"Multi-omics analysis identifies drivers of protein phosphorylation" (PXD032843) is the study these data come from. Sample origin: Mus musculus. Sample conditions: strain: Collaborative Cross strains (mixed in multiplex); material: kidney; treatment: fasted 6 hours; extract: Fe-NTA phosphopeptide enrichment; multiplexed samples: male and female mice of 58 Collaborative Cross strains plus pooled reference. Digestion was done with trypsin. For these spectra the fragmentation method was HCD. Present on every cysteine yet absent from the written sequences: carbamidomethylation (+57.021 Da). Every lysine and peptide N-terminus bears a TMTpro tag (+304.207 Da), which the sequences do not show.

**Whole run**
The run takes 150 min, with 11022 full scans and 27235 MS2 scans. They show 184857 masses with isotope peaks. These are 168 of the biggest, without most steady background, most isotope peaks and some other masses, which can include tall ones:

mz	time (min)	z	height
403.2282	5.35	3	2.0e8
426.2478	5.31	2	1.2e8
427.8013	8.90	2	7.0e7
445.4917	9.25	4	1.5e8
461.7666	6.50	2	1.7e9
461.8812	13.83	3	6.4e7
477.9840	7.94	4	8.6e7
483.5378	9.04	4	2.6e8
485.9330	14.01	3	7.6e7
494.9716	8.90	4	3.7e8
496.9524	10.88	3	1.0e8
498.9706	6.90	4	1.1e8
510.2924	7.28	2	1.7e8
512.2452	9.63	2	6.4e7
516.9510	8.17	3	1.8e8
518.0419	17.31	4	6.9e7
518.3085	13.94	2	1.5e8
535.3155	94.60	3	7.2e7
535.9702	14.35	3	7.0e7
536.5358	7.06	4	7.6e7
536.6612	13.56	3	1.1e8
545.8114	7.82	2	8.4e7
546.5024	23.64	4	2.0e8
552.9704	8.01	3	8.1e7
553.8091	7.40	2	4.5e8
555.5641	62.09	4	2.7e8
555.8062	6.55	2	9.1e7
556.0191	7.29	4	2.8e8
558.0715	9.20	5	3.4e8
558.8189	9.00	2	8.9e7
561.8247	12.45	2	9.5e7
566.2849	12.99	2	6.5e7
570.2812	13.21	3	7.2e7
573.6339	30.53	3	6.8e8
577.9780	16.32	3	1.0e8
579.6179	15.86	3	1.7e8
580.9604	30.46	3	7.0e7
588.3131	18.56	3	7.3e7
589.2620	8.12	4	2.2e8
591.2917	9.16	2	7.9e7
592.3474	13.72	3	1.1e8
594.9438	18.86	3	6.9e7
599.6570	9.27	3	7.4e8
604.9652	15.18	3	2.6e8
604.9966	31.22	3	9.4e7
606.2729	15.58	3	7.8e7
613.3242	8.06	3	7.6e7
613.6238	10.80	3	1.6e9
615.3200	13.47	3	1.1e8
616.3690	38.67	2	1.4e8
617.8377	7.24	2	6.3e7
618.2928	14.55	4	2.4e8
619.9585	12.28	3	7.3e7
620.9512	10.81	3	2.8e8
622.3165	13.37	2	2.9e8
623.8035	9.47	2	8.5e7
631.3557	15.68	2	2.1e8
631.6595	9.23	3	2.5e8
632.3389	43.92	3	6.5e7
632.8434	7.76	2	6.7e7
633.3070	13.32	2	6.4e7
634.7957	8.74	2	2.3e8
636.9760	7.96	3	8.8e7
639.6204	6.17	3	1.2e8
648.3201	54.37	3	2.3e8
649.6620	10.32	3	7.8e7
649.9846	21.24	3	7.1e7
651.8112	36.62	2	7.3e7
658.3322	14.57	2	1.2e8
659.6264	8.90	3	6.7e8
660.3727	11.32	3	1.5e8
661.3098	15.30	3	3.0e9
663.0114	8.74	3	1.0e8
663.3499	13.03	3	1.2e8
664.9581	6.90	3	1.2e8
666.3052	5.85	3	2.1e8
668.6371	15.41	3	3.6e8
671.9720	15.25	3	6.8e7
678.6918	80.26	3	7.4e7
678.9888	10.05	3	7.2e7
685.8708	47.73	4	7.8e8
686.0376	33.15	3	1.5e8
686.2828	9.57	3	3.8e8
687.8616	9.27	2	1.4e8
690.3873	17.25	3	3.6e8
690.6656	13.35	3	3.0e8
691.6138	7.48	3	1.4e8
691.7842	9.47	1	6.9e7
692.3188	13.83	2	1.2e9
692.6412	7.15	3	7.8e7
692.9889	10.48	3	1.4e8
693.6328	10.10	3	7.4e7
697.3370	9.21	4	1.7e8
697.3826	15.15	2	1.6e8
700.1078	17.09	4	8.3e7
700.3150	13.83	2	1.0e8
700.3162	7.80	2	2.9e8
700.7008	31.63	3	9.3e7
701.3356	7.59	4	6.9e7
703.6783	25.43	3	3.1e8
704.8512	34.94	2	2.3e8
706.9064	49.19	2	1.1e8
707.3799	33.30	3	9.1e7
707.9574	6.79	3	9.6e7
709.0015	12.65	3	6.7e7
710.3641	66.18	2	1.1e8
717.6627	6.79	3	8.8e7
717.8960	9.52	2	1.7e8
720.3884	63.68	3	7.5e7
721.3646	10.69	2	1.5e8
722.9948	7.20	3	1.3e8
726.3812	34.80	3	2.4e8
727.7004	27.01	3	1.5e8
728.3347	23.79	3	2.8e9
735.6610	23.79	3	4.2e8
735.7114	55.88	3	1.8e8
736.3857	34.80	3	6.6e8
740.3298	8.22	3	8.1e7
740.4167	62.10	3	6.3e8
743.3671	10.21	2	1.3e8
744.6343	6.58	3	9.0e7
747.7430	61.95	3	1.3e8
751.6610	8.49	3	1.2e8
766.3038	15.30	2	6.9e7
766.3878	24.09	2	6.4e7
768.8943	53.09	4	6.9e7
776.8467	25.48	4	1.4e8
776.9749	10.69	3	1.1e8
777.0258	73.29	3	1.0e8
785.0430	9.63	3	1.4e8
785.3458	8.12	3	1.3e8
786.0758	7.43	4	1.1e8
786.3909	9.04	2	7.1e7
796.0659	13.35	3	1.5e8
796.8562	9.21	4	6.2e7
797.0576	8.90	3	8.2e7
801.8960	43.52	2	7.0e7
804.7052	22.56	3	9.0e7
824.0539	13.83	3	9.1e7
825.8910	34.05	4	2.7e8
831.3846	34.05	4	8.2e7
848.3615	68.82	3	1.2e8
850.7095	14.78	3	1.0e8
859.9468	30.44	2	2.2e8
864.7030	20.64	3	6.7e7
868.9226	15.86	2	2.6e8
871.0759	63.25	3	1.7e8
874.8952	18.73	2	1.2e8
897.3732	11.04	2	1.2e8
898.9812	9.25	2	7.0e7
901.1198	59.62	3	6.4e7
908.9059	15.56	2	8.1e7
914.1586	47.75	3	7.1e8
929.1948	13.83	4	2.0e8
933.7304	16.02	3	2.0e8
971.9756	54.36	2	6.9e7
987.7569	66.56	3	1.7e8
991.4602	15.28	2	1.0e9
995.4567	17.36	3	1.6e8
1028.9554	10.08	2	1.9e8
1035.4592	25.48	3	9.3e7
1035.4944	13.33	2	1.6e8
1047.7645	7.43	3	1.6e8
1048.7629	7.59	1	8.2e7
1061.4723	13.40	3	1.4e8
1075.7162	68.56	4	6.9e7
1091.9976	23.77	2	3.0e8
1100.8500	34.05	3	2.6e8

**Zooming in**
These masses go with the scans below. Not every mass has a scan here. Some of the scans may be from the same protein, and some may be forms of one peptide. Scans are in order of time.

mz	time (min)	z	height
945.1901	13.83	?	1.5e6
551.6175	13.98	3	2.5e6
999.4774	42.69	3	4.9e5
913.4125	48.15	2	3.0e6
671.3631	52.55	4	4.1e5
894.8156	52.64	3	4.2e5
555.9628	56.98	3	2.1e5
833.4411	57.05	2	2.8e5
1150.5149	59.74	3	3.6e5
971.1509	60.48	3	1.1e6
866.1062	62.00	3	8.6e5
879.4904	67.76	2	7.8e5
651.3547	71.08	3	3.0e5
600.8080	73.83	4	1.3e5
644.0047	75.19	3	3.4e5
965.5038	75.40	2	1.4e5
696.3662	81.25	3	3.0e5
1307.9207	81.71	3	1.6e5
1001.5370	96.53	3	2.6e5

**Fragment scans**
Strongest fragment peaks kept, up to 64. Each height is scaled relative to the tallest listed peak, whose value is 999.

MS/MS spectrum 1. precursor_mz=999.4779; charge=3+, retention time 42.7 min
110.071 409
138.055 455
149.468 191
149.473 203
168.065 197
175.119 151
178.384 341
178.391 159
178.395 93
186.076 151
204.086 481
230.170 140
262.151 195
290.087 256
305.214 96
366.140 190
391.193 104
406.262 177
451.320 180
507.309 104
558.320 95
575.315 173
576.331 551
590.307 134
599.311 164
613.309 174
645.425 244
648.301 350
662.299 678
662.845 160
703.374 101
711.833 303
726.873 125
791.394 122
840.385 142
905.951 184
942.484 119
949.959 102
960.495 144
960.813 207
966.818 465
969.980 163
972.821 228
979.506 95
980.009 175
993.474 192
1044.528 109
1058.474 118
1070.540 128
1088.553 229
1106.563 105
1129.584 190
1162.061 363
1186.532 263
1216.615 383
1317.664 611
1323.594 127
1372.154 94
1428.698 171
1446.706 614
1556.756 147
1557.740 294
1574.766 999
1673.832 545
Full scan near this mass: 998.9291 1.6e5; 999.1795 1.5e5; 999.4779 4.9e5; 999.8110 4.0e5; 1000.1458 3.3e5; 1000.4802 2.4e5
Marked peaks: 175.119: y1+; 262.151: y2+; 391.193: y3+; 575.315: y5+; 703.374: y6+; 1129.584: y10+; 1216.615: y11+; 1317.664: y12+; 1446.706: y13+; 1574.766: y14+; 1673.832: y15+; 905.951: y16++; 969.980: y18++; 1162.061: y22++; 406.262: b1+; 507.309: b2+; 1058.474: b7+; 1186.532: b9+; 1323.594: b10+; 662.299: b10++; 711.833: b11++; 840.385: b13++; 1428.698: y13-H2O+; 1556.756: y14-H2O+; 1557.740: y14-NH3+; 576.331: b3-H3PO4+; 960.495: b7-H3PO4+; 1088.553: b9-H3PO4+; 613.309: b10-H3PO4++; 662.845: b11-H3PO4++; 726.873: b12-H3PO4++; 791.394: b13-H3PO4++; 949.959: b16-H3PO4++; 966.818: parent-H3PO4+++; 993.474: parent-H2O+++; 110.071: imm(H); 305.214: intact tag
Peptide call: TTS[Phospho]PATDAGHVQETSEPSLQALESR (98%)
From: Aminoacyl tRNA synthase complex-interacting multifunctional protein 2 (Aimp2, Q8R010)

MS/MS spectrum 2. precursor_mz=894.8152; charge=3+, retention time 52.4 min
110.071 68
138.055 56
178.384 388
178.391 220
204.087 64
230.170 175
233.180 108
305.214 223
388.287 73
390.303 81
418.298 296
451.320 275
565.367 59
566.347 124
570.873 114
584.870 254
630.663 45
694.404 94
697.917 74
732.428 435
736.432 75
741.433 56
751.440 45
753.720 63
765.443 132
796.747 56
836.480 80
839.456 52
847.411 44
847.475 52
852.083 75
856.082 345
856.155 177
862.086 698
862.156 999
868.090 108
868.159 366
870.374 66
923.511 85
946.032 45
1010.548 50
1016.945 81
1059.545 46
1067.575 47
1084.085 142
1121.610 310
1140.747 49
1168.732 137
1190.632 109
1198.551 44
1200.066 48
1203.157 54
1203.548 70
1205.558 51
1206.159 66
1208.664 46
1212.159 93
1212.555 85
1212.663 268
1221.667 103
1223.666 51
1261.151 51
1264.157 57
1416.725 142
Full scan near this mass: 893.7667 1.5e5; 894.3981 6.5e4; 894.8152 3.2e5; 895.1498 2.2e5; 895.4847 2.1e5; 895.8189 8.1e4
Marked peaks: 451.320: y1+; 566.347: y2+; 694.404: y3+; 765.443: y4+; 836.480: y5+; 923.511: y6+; 1121.610: y8+; 1059.545: y14++; 418.298: b1+; 565.367: b2+; 736.432: b4+; 1168.732: b5+; 584.870: b5++; 697.917: b7++; 1190.632: y9-H3PO4+; 1416.725: y11-H3PO4+; 1010.548: y14-H3PO4++; 1084.085: y15-H3PO4++; 732.428: b8-H3PO4++; 946.032: b13-H3PO4++; 1067.575: b15-H3PO4++; 390.303: a1+; 1140.747: a5+; 862.156: parent-H3PO4+++; 751.440: int(FGNK); 305.214: intact tag
Peptide call: IFGNKPES[Phospho]PTSAAQDK (99%)
From: Nephrocystin-4 (Nphp4, P59240)

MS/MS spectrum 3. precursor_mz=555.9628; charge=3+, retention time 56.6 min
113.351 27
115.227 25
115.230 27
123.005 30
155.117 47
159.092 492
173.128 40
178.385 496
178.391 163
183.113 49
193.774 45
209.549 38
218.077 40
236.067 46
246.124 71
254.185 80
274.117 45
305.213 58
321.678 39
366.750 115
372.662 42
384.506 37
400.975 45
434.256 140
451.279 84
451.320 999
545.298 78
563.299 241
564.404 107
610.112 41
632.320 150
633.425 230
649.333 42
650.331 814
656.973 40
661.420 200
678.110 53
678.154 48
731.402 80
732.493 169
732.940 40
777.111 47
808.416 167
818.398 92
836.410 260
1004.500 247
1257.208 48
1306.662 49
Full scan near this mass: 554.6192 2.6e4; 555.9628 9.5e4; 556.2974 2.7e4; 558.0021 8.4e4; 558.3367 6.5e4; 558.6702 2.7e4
Marked peaks: 451.320: y1+; 564.404: y2+; 731.402: y3+; 434.256: b1+; 563.299: b2+; 650.331: b3+; 836.410: b4+; 633.425: y3-H3PO4+; 732.493: y4-H3PO4+; 366.750: y4-H3PO4++; 632.320: b3-H2O+; 818.398: b4-H2O+; 1004.500: b6-H3PO4+; 808.416: a4+; 246.124: int(SW-CO); 274.117: int(SW); 159.092: imm(W); 305.213: intact tag
Peptide call: EESWVS[Phospho]IK (98%)
From: A-kinase anchor protein 12 (Akap12, Q9WTQ5)

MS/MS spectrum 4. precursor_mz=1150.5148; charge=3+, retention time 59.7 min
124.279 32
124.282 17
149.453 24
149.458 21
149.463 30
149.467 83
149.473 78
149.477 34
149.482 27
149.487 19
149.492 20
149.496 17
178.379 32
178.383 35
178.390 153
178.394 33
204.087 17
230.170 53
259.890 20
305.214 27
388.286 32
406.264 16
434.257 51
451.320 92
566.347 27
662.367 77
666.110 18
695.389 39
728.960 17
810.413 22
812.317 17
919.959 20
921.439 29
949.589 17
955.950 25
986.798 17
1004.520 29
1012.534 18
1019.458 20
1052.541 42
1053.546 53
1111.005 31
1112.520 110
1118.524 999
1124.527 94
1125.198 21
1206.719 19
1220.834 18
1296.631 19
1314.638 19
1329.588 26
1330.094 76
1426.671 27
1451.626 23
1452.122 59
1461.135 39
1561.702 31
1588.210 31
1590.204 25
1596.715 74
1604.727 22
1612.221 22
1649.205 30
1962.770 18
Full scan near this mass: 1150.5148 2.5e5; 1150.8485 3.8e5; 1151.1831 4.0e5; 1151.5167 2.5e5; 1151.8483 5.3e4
Marked peaks: 451.320: y1+; 566.347: y2+; 695.389: y3+; 810.413: y4+; 1052.541: y6+; 1314.638: y8+; 434.257: b1+; 662.367: b3+; 1004.520: b6+; 1296.631: b8+; 1019.458: b14-H3PO4++; 406.264: a1+; 305.214: intact tag; 1053.546: y6+ isotope
Peptide call: ELDENVEYEERES[Phospho]EFDIEDEDK (90%) / ELDENVEY[Phospho]EERESEFDIEDEDK (10%)
Localization is not certain.
From: Retinoblastoma-binding protein 5 (Rbbp5, Q8BX09)

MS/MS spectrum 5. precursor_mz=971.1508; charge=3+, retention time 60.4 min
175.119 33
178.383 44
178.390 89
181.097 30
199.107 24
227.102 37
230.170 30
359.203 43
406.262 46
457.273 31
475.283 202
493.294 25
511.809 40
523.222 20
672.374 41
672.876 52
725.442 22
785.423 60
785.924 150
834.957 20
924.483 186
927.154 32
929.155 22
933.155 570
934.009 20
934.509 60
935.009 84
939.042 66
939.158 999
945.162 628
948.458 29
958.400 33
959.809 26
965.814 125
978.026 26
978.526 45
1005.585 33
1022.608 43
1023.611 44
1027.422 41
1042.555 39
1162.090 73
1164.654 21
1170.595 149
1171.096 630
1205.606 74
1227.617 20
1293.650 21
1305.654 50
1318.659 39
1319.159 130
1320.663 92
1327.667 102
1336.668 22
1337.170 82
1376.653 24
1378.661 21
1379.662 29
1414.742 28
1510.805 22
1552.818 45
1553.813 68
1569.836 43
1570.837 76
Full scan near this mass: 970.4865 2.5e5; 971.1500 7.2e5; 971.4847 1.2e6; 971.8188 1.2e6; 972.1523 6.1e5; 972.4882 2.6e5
Marked peaks: 175.119: y1+; 359.203: y3+; 725.442: y6+; 1022.608: y9+; 511.809: y9++; 672.374: y12++; 1569.836: y14+; 785.423: y14++; 834.957: y15++; 934.009: y17++; 406.262: b1+; 958.400: b5+; 1005.585: y9-NH3+; 1552.818: y14-NH3+; 475.283: b2-H3PO4+; 1027.422: b6-H2O+; 672.876: y12++ isotope; 1023.611: y9+ isotope; 1553.813: y14-NH3+ isotope; 1570.837: y14+ isotope
Peptide call: TS[Phospho]PCQSPTVPEYSAPSLPIRPSR (80%) / TSPCQS[Phospho]PTVPEYSAPSLPIRPSR (10%)
Localization is not certain.
From: Synaptojanin-1 (Synj1, D3Z656)

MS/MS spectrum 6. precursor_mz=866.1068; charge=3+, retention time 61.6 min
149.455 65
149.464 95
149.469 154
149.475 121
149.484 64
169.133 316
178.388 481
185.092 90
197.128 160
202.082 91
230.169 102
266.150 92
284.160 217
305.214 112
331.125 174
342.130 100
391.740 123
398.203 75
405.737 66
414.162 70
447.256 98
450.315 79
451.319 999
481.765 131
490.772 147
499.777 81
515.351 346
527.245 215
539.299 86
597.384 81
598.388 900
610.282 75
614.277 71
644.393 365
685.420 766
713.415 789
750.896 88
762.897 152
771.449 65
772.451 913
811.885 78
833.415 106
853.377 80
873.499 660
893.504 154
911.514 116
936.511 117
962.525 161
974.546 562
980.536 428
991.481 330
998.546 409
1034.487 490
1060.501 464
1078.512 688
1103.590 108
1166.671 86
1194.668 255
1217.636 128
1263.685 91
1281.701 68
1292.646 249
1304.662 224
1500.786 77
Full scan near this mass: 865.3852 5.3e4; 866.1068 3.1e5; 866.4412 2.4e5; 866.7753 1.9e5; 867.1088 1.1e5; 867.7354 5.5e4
Marked peaks: 451.319: y1+; 598.388: y2+; 685.420: y3+; 772.451: y4+; 873.499: y5+; 974.546: y6+; 1103.590: y7+; 1217.636: y8+; 1304.662: y9+; 1500.786: y11+; 750.896: y11++; 515.351: b2+; 644.393: b3+; 1292.646: b9+; 713.415: b4-H3PO4+; 911.514: b6-H3PO4+; 991.481: b6-H2O+; 998.546: b7-H3PO4+; 1078.512: b7-H2O+; 1194.668: b9-H3PO4+; 1281.701: b10-H3PO4+; 169.133: int(PV-CO); 185.092: int(SP); 197.128: int(PV); 202.082: int(SN); 266.150: int(SPV-H2O); 284.160: int(SPV); 331.125: int(SNE); 398.203: int(PVSN); 527.245: int(PVSNE); 305.214: intact tag
Peptide call: PLES[Phospho]PTSPVSNETTSSFK (99%)
From: A-kinase anchor protein 12 (Akap12, Q9WTQ5)

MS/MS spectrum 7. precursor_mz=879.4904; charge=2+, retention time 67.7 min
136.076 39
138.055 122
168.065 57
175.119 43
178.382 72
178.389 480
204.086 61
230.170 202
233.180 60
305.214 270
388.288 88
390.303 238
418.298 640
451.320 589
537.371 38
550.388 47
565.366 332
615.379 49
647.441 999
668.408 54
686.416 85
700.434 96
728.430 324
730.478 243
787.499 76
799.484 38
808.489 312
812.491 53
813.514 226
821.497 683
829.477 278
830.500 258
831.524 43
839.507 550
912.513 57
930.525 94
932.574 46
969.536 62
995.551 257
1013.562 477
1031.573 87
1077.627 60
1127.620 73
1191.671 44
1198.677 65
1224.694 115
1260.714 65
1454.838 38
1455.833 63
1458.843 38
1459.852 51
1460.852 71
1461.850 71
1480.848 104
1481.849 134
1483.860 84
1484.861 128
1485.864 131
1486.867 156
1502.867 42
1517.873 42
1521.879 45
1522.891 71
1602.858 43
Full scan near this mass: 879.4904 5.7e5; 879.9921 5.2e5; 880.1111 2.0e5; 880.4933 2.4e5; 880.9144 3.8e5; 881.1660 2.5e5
Marked peaks: 451.320: y1+; 550.388: y2+; 647.441: y3+; 418.298: b1+; 565.366: b2+; 728.430: b3+; 829.477: b4+; 930.525: b5+; 730.478: y4-H3PO4+; 831.524: y5-H3PO4+; 932.574: y6-H3PO4+; 912.513: b5-H2O+; 1013.562: b6-H3PO4+; 390.303: a1+; 537.371: a2+; 700.434: a3+; 830.500: parent-H3PO4++; 136.076: imm(Y); 305.214: intact tag
Peptide call: IFYTTT[Phospho]PVK (99%)
From: Endoribonuclease LACTB2 (Lactb2, Q99KR3)

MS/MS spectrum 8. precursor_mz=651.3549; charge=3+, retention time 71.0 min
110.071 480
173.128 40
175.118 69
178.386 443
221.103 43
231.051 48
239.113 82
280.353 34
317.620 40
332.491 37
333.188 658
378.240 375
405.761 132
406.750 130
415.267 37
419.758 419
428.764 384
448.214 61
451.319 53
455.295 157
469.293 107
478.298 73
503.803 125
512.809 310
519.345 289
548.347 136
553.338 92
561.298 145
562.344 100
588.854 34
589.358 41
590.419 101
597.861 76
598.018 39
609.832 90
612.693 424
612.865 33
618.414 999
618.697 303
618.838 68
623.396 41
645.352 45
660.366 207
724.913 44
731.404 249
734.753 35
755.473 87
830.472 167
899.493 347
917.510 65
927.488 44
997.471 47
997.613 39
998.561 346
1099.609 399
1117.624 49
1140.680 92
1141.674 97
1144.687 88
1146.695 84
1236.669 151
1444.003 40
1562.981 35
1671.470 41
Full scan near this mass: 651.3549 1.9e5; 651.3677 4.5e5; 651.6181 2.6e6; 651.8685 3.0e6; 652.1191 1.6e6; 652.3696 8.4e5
Marked peaks: 175.118: y1+; 333.188: y3+; 448.214: y4+; 561.298: y5+; 660.366: y6+; 731.404: y7+; 830.472: y8+; 997.471: y9+; 519.345: b2+; 618.414: b3+; 755.473: b4+; 378.240: b4++; 428.764: b5++; 478.298: b6++; 899.493: y9-H3PO4+; 998.561: y10-H3PO4+; 1099.609: y11-H3PO4+; 1236.669: y12-H3PO4+; 618.838: y12-H3PO4++; 724.913: y14-H3PO4++; 419.758: b5-H2O++; 469.293: b6-H2O++; 512.809: b7-H3PO4++; 562.344: b8-H3PO4++; 597.861: b9-H3PO4++; 590.419: a3+; 618.697: parent-H3PO4+++; 645.352: parent-H2O+++; 221.103: int(HT-H2O); 239.113: int(HT); 110.071: imm(H)
Peptide call: TLVHTVS[Phospho]VAVIDGTR (98%)
From: A-kinase anchor protein 12 (Akap12, Q9WTQ5)

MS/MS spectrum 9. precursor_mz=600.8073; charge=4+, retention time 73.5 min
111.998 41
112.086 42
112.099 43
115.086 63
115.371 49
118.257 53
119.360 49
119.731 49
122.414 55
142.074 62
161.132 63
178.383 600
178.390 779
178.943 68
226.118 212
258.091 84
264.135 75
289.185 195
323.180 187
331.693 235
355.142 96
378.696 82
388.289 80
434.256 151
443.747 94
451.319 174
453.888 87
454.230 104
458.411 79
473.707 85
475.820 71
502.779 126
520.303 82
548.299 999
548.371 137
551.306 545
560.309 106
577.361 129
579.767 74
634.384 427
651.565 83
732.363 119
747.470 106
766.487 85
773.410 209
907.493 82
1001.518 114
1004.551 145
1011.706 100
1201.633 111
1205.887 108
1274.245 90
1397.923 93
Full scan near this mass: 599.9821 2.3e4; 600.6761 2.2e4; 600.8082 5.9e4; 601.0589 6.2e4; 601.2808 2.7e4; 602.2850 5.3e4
Marked peaks: 451.319: y1+; 732.363: y4+; 434.256: b1+; 548.299: b2+; 773.410: b4+; 1001.518: b6+; 1201.633: b8+; 577.361: y3-H3PO4+; 289.185: y3-H3PO4++; 634.384: y4-H3PO4+; 747.470: y5-H3PO4+; 907.493: y6-H3PO4+; 1004.551: y7-H3PO4+; 502.779: y7-H3PO4++; 551.306: y8-H3PO4++; 520.303: a2+; 226.118: int(PQ); 258.091: int(PC); 355.142: int(PPC); 454.230: int(PQLD)
Peptide call: ENPQLDISPPCLGGS[Phospho]K (99%)
From: BolA-like protein 1 (Bola1, Q9D8S9)

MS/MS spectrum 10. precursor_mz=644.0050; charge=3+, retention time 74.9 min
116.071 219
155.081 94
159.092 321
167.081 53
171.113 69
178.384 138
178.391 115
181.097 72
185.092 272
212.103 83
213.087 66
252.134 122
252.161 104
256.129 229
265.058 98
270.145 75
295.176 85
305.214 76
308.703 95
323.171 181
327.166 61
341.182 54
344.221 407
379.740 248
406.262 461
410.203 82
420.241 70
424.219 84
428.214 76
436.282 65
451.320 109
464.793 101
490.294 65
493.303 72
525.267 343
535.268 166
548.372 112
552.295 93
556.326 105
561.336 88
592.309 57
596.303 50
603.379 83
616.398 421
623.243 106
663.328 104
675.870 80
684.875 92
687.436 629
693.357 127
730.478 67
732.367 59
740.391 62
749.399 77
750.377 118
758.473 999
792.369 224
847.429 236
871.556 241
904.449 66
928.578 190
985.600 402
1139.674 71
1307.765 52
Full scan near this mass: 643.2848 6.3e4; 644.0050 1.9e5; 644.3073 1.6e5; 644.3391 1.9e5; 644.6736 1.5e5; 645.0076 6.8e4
Marked peaks: 116.071: y1+; 623.243: y6+; 406.262: b1+; 616.398: b3+; 687.436: b4+; 758.473: b5+; 871.556: b6+; 928.578: b7+; 985.600: b8+; 1139.674: b10+; 1307.765: b12+; 185.092: y2-H3PO4+; 265.058: y2-H2O+; 256.129: y3-H3PO4+; 327.166: y4-H3PO4+; 428.214: y5-H3PO4+; 525.267: y6-H3PO4+; 596.303: y7-H3PO4+; 693.357: y8-H3PO4+; 750.377: y9-H3PO4+; 847.429: y10-H3PO4+; 904.449: y11-H3PO4+; 730.478: a5+; 155.081: int(GP); 171.113: int(LG); 212.103: int(GGP); 252.134: int(PGP); 270.145: int(APT); 323.171: int(PGPA); 341.182: int(APTA); 305.214: intact tag
Peptide call: TPLAALGGPGPAPTAAS[Phospho]P (98%)
From: Castor zinc finger 1 (Casz1, B1AS46)

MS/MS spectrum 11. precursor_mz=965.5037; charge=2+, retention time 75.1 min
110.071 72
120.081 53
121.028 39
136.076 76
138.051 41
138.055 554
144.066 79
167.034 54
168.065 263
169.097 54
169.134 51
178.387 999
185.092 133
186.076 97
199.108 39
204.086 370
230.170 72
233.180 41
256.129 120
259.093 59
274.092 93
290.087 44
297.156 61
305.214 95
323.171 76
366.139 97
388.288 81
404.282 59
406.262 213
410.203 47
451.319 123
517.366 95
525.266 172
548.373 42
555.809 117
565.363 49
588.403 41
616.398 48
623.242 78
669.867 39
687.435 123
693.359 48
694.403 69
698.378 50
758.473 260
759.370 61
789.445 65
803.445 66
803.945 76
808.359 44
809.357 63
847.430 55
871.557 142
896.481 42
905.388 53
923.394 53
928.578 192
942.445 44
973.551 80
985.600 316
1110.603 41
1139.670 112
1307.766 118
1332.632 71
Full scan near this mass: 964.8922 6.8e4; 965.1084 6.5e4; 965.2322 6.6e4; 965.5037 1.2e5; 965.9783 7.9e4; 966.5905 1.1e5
Same neutral mass as scan 10, in a different charge state and at about the same time. Recurring here: scan 10's b4+, b5+, b6+, b7+, b8+, b10+, b12+ and y6+.
Marked peaks: 623.242: y6+; 406.262: b1+; 616.398: b3+; 687.435: b4+; 758.473: b5+; 871.557: b6+; 928.578: b7+; 985.600: b8+; 1139.670: b10+; 1307.766: b12+; 185.092: y2-H3PO4+; 256.129: y3-H3PO4+; 525.266: y6-H3PO4+; 693.359: y8-H3PO4+; 847.430: y10-H3PO4+; 588.403: a3+; 323.171: int(PGPA); 305.214: intact tag
Peptide call: TPLAALGGPGPAPTAAS[Phospho]P (98%)
From: Castor zinc finger 1 (Casz1, B1AS46)

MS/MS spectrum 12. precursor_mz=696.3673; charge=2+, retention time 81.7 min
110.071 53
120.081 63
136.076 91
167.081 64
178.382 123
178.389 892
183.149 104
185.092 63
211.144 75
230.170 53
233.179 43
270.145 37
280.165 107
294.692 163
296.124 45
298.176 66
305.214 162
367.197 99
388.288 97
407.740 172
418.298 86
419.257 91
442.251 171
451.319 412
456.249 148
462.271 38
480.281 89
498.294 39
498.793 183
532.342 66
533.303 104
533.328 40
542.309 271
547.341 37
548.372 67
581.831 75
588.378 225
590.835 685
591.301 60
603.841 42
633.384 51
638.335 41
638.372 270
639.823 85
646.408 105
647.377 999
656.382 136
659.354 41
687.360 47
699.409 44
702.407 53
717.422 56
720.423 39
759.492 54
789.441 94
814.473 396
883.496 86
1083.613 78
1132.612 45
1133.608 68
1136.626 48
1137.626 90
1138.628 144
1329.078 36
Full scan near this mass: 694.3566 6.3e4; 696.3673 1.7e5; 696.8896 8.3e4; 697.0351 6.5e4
Marked peaks: nothing assigned
Peptide call: unassigned

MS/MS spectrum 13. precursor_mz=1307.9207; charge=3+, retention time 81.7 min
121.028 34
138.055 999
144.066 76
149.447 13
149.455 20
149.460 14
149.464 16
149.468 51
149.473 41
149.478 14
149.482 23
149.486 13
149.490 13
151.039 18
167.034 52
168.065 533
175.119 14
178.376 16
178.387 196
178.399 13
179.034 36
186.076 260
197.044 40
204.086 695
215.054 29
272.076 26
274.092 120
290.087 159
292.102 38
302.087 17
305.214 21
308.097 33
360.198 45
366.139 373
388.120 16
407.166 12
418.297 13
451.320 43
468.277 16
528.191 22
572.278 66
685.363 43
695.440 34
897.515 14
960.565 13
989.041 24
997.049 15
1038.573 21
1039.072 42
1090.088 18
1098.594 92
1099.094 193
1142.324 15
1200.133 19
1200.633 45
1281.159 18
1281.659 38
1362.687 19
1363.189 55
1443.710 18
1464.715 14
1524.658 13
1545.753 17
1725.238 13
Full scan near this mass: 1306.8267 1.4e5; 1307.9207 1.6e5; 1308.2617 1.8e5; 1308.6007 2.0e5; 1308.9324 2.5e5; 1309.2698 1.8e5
Marked peaks: nothing assigned
Peptide call: unidentified

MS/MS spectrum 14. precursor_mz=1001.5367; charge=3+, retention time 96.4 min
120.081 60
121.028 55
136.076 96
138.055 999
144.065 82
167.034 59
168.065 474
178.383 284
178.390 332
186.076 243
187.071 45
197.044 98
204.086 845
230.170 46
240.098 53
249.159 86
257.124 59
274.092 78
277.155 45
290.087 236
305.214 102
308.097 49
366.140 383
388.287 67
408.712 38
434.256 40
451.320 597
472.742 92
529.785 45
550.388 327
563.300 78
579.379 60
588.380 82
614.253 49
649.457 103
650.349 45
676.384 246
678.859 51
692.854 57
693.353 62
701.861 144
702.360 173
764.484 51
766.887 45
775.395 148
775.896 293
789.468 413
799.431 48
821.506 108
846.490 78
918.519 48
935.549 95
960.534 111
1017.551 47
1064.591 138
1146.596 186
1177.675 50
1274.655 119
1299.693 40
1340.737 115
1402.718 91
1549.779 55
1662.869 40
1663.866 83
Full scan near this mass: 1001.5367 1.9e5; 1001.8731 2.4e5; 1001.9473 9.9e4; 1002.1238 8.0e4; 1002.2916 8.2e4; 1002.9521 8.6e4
Marked peaks: 451.320: y1+; 550.388: y2+; 649.457: y3+; 764.484: y4+; 821.506: y5+; 935.549: y6+; 1064.591: y7+; 1177.675: y8+; 1340.737: y9+; 434.256: b1+; 563.300: b2+; 676.384: b3+; 789.468: b4+; 846.490: b5+; 960.534: b6+; 1017.551: b7+; 1146.596: b8+; 1274.655: b9+; 1402.718: b10+; 1549.779: b11+; 1662.869: b12+; 918.519: y6-NH3+; 120.081: imm(F); 136.076: imm(Y); 305.214: intact tag
Peptide call: EEIIGNGEQQFIYIENGDVVK (99%)
From: Endoribonuclease LACTB2 (Lactb2, Q99KR3)

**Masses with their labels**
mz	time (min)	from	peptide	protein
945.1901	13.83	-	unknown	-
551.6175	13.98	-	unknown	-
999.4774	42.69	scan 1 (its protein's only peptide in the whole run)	TTS[Phospho]PATDAGHVQETSEPSLQALESR	Aimp2 (rests on one peptide)
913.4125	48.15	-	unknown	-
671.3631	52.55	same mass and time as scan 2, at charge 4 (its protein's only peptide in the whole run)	IFGNKPES[Phospho]PTSAAQDK	Nphp4 (rests on one peptide)
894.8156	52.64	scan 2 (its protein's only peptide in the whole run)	IFGNKPES[Phospho]PTSAAQDK	Nphp4 (rests on one peptide)
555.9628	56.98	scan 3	EESWVS[Phospho]IK	Akap12
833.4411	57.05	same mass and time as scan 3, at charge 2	EESWVS[Phospho]IK	Akap12
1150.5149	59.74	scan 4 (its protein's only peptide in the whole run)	ELDENVEYEERES[Phospho]EFDIEDEDK (site uncertain)	Rbbp5 (rests on one peptide)
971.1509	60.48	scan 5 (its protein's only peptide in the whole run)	TS[Phospho]PCQSPTVPEYSAPSLPIRPSR (site uncertain)	Synj1 (rests on one peptide)
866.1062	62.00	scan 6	PLES[Phospho]PTSPVSNETTSSFK	Akap12
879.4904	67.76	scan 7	IFYTTT[Phospho]PVK	Lactb2
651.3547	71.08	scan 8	TLVHTVS[Phospho]VAVIDGTR	Akap12
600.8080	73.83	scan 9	ENPQLDISPPCLGGS[Phospho]K	Bola1
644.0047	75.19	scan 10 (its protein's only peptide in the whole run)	TPLAALGGPGPAPTAAS[Phospho]P	Casz1 (rests on one peptide)
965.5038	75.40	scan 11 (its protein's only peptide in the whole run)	TPLAALGGPGPAPTAAS[Phospho]P	Casz1 (rests on one peptide)
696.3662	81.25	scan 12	unknown	-
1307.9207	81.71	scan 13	unknown	-
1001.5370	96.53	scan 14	EEIIGNGEQQFIYIENGDVVK	Lactb2

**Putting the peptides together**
- Scans 3, 6 and 8: 3 peptides of A-kinase anchor protein 12 (Akap12, Q9WTQ5). These scans cover residues 267-284, 781-788 and 867-881 of its 1684 residues.
- Scans 7 and 14: 2 peptides of Endoribonuclease LACTB2 (Lactb2, Q99KR3). These scans cover residues 111-131 and 274-282 of its 288 residues.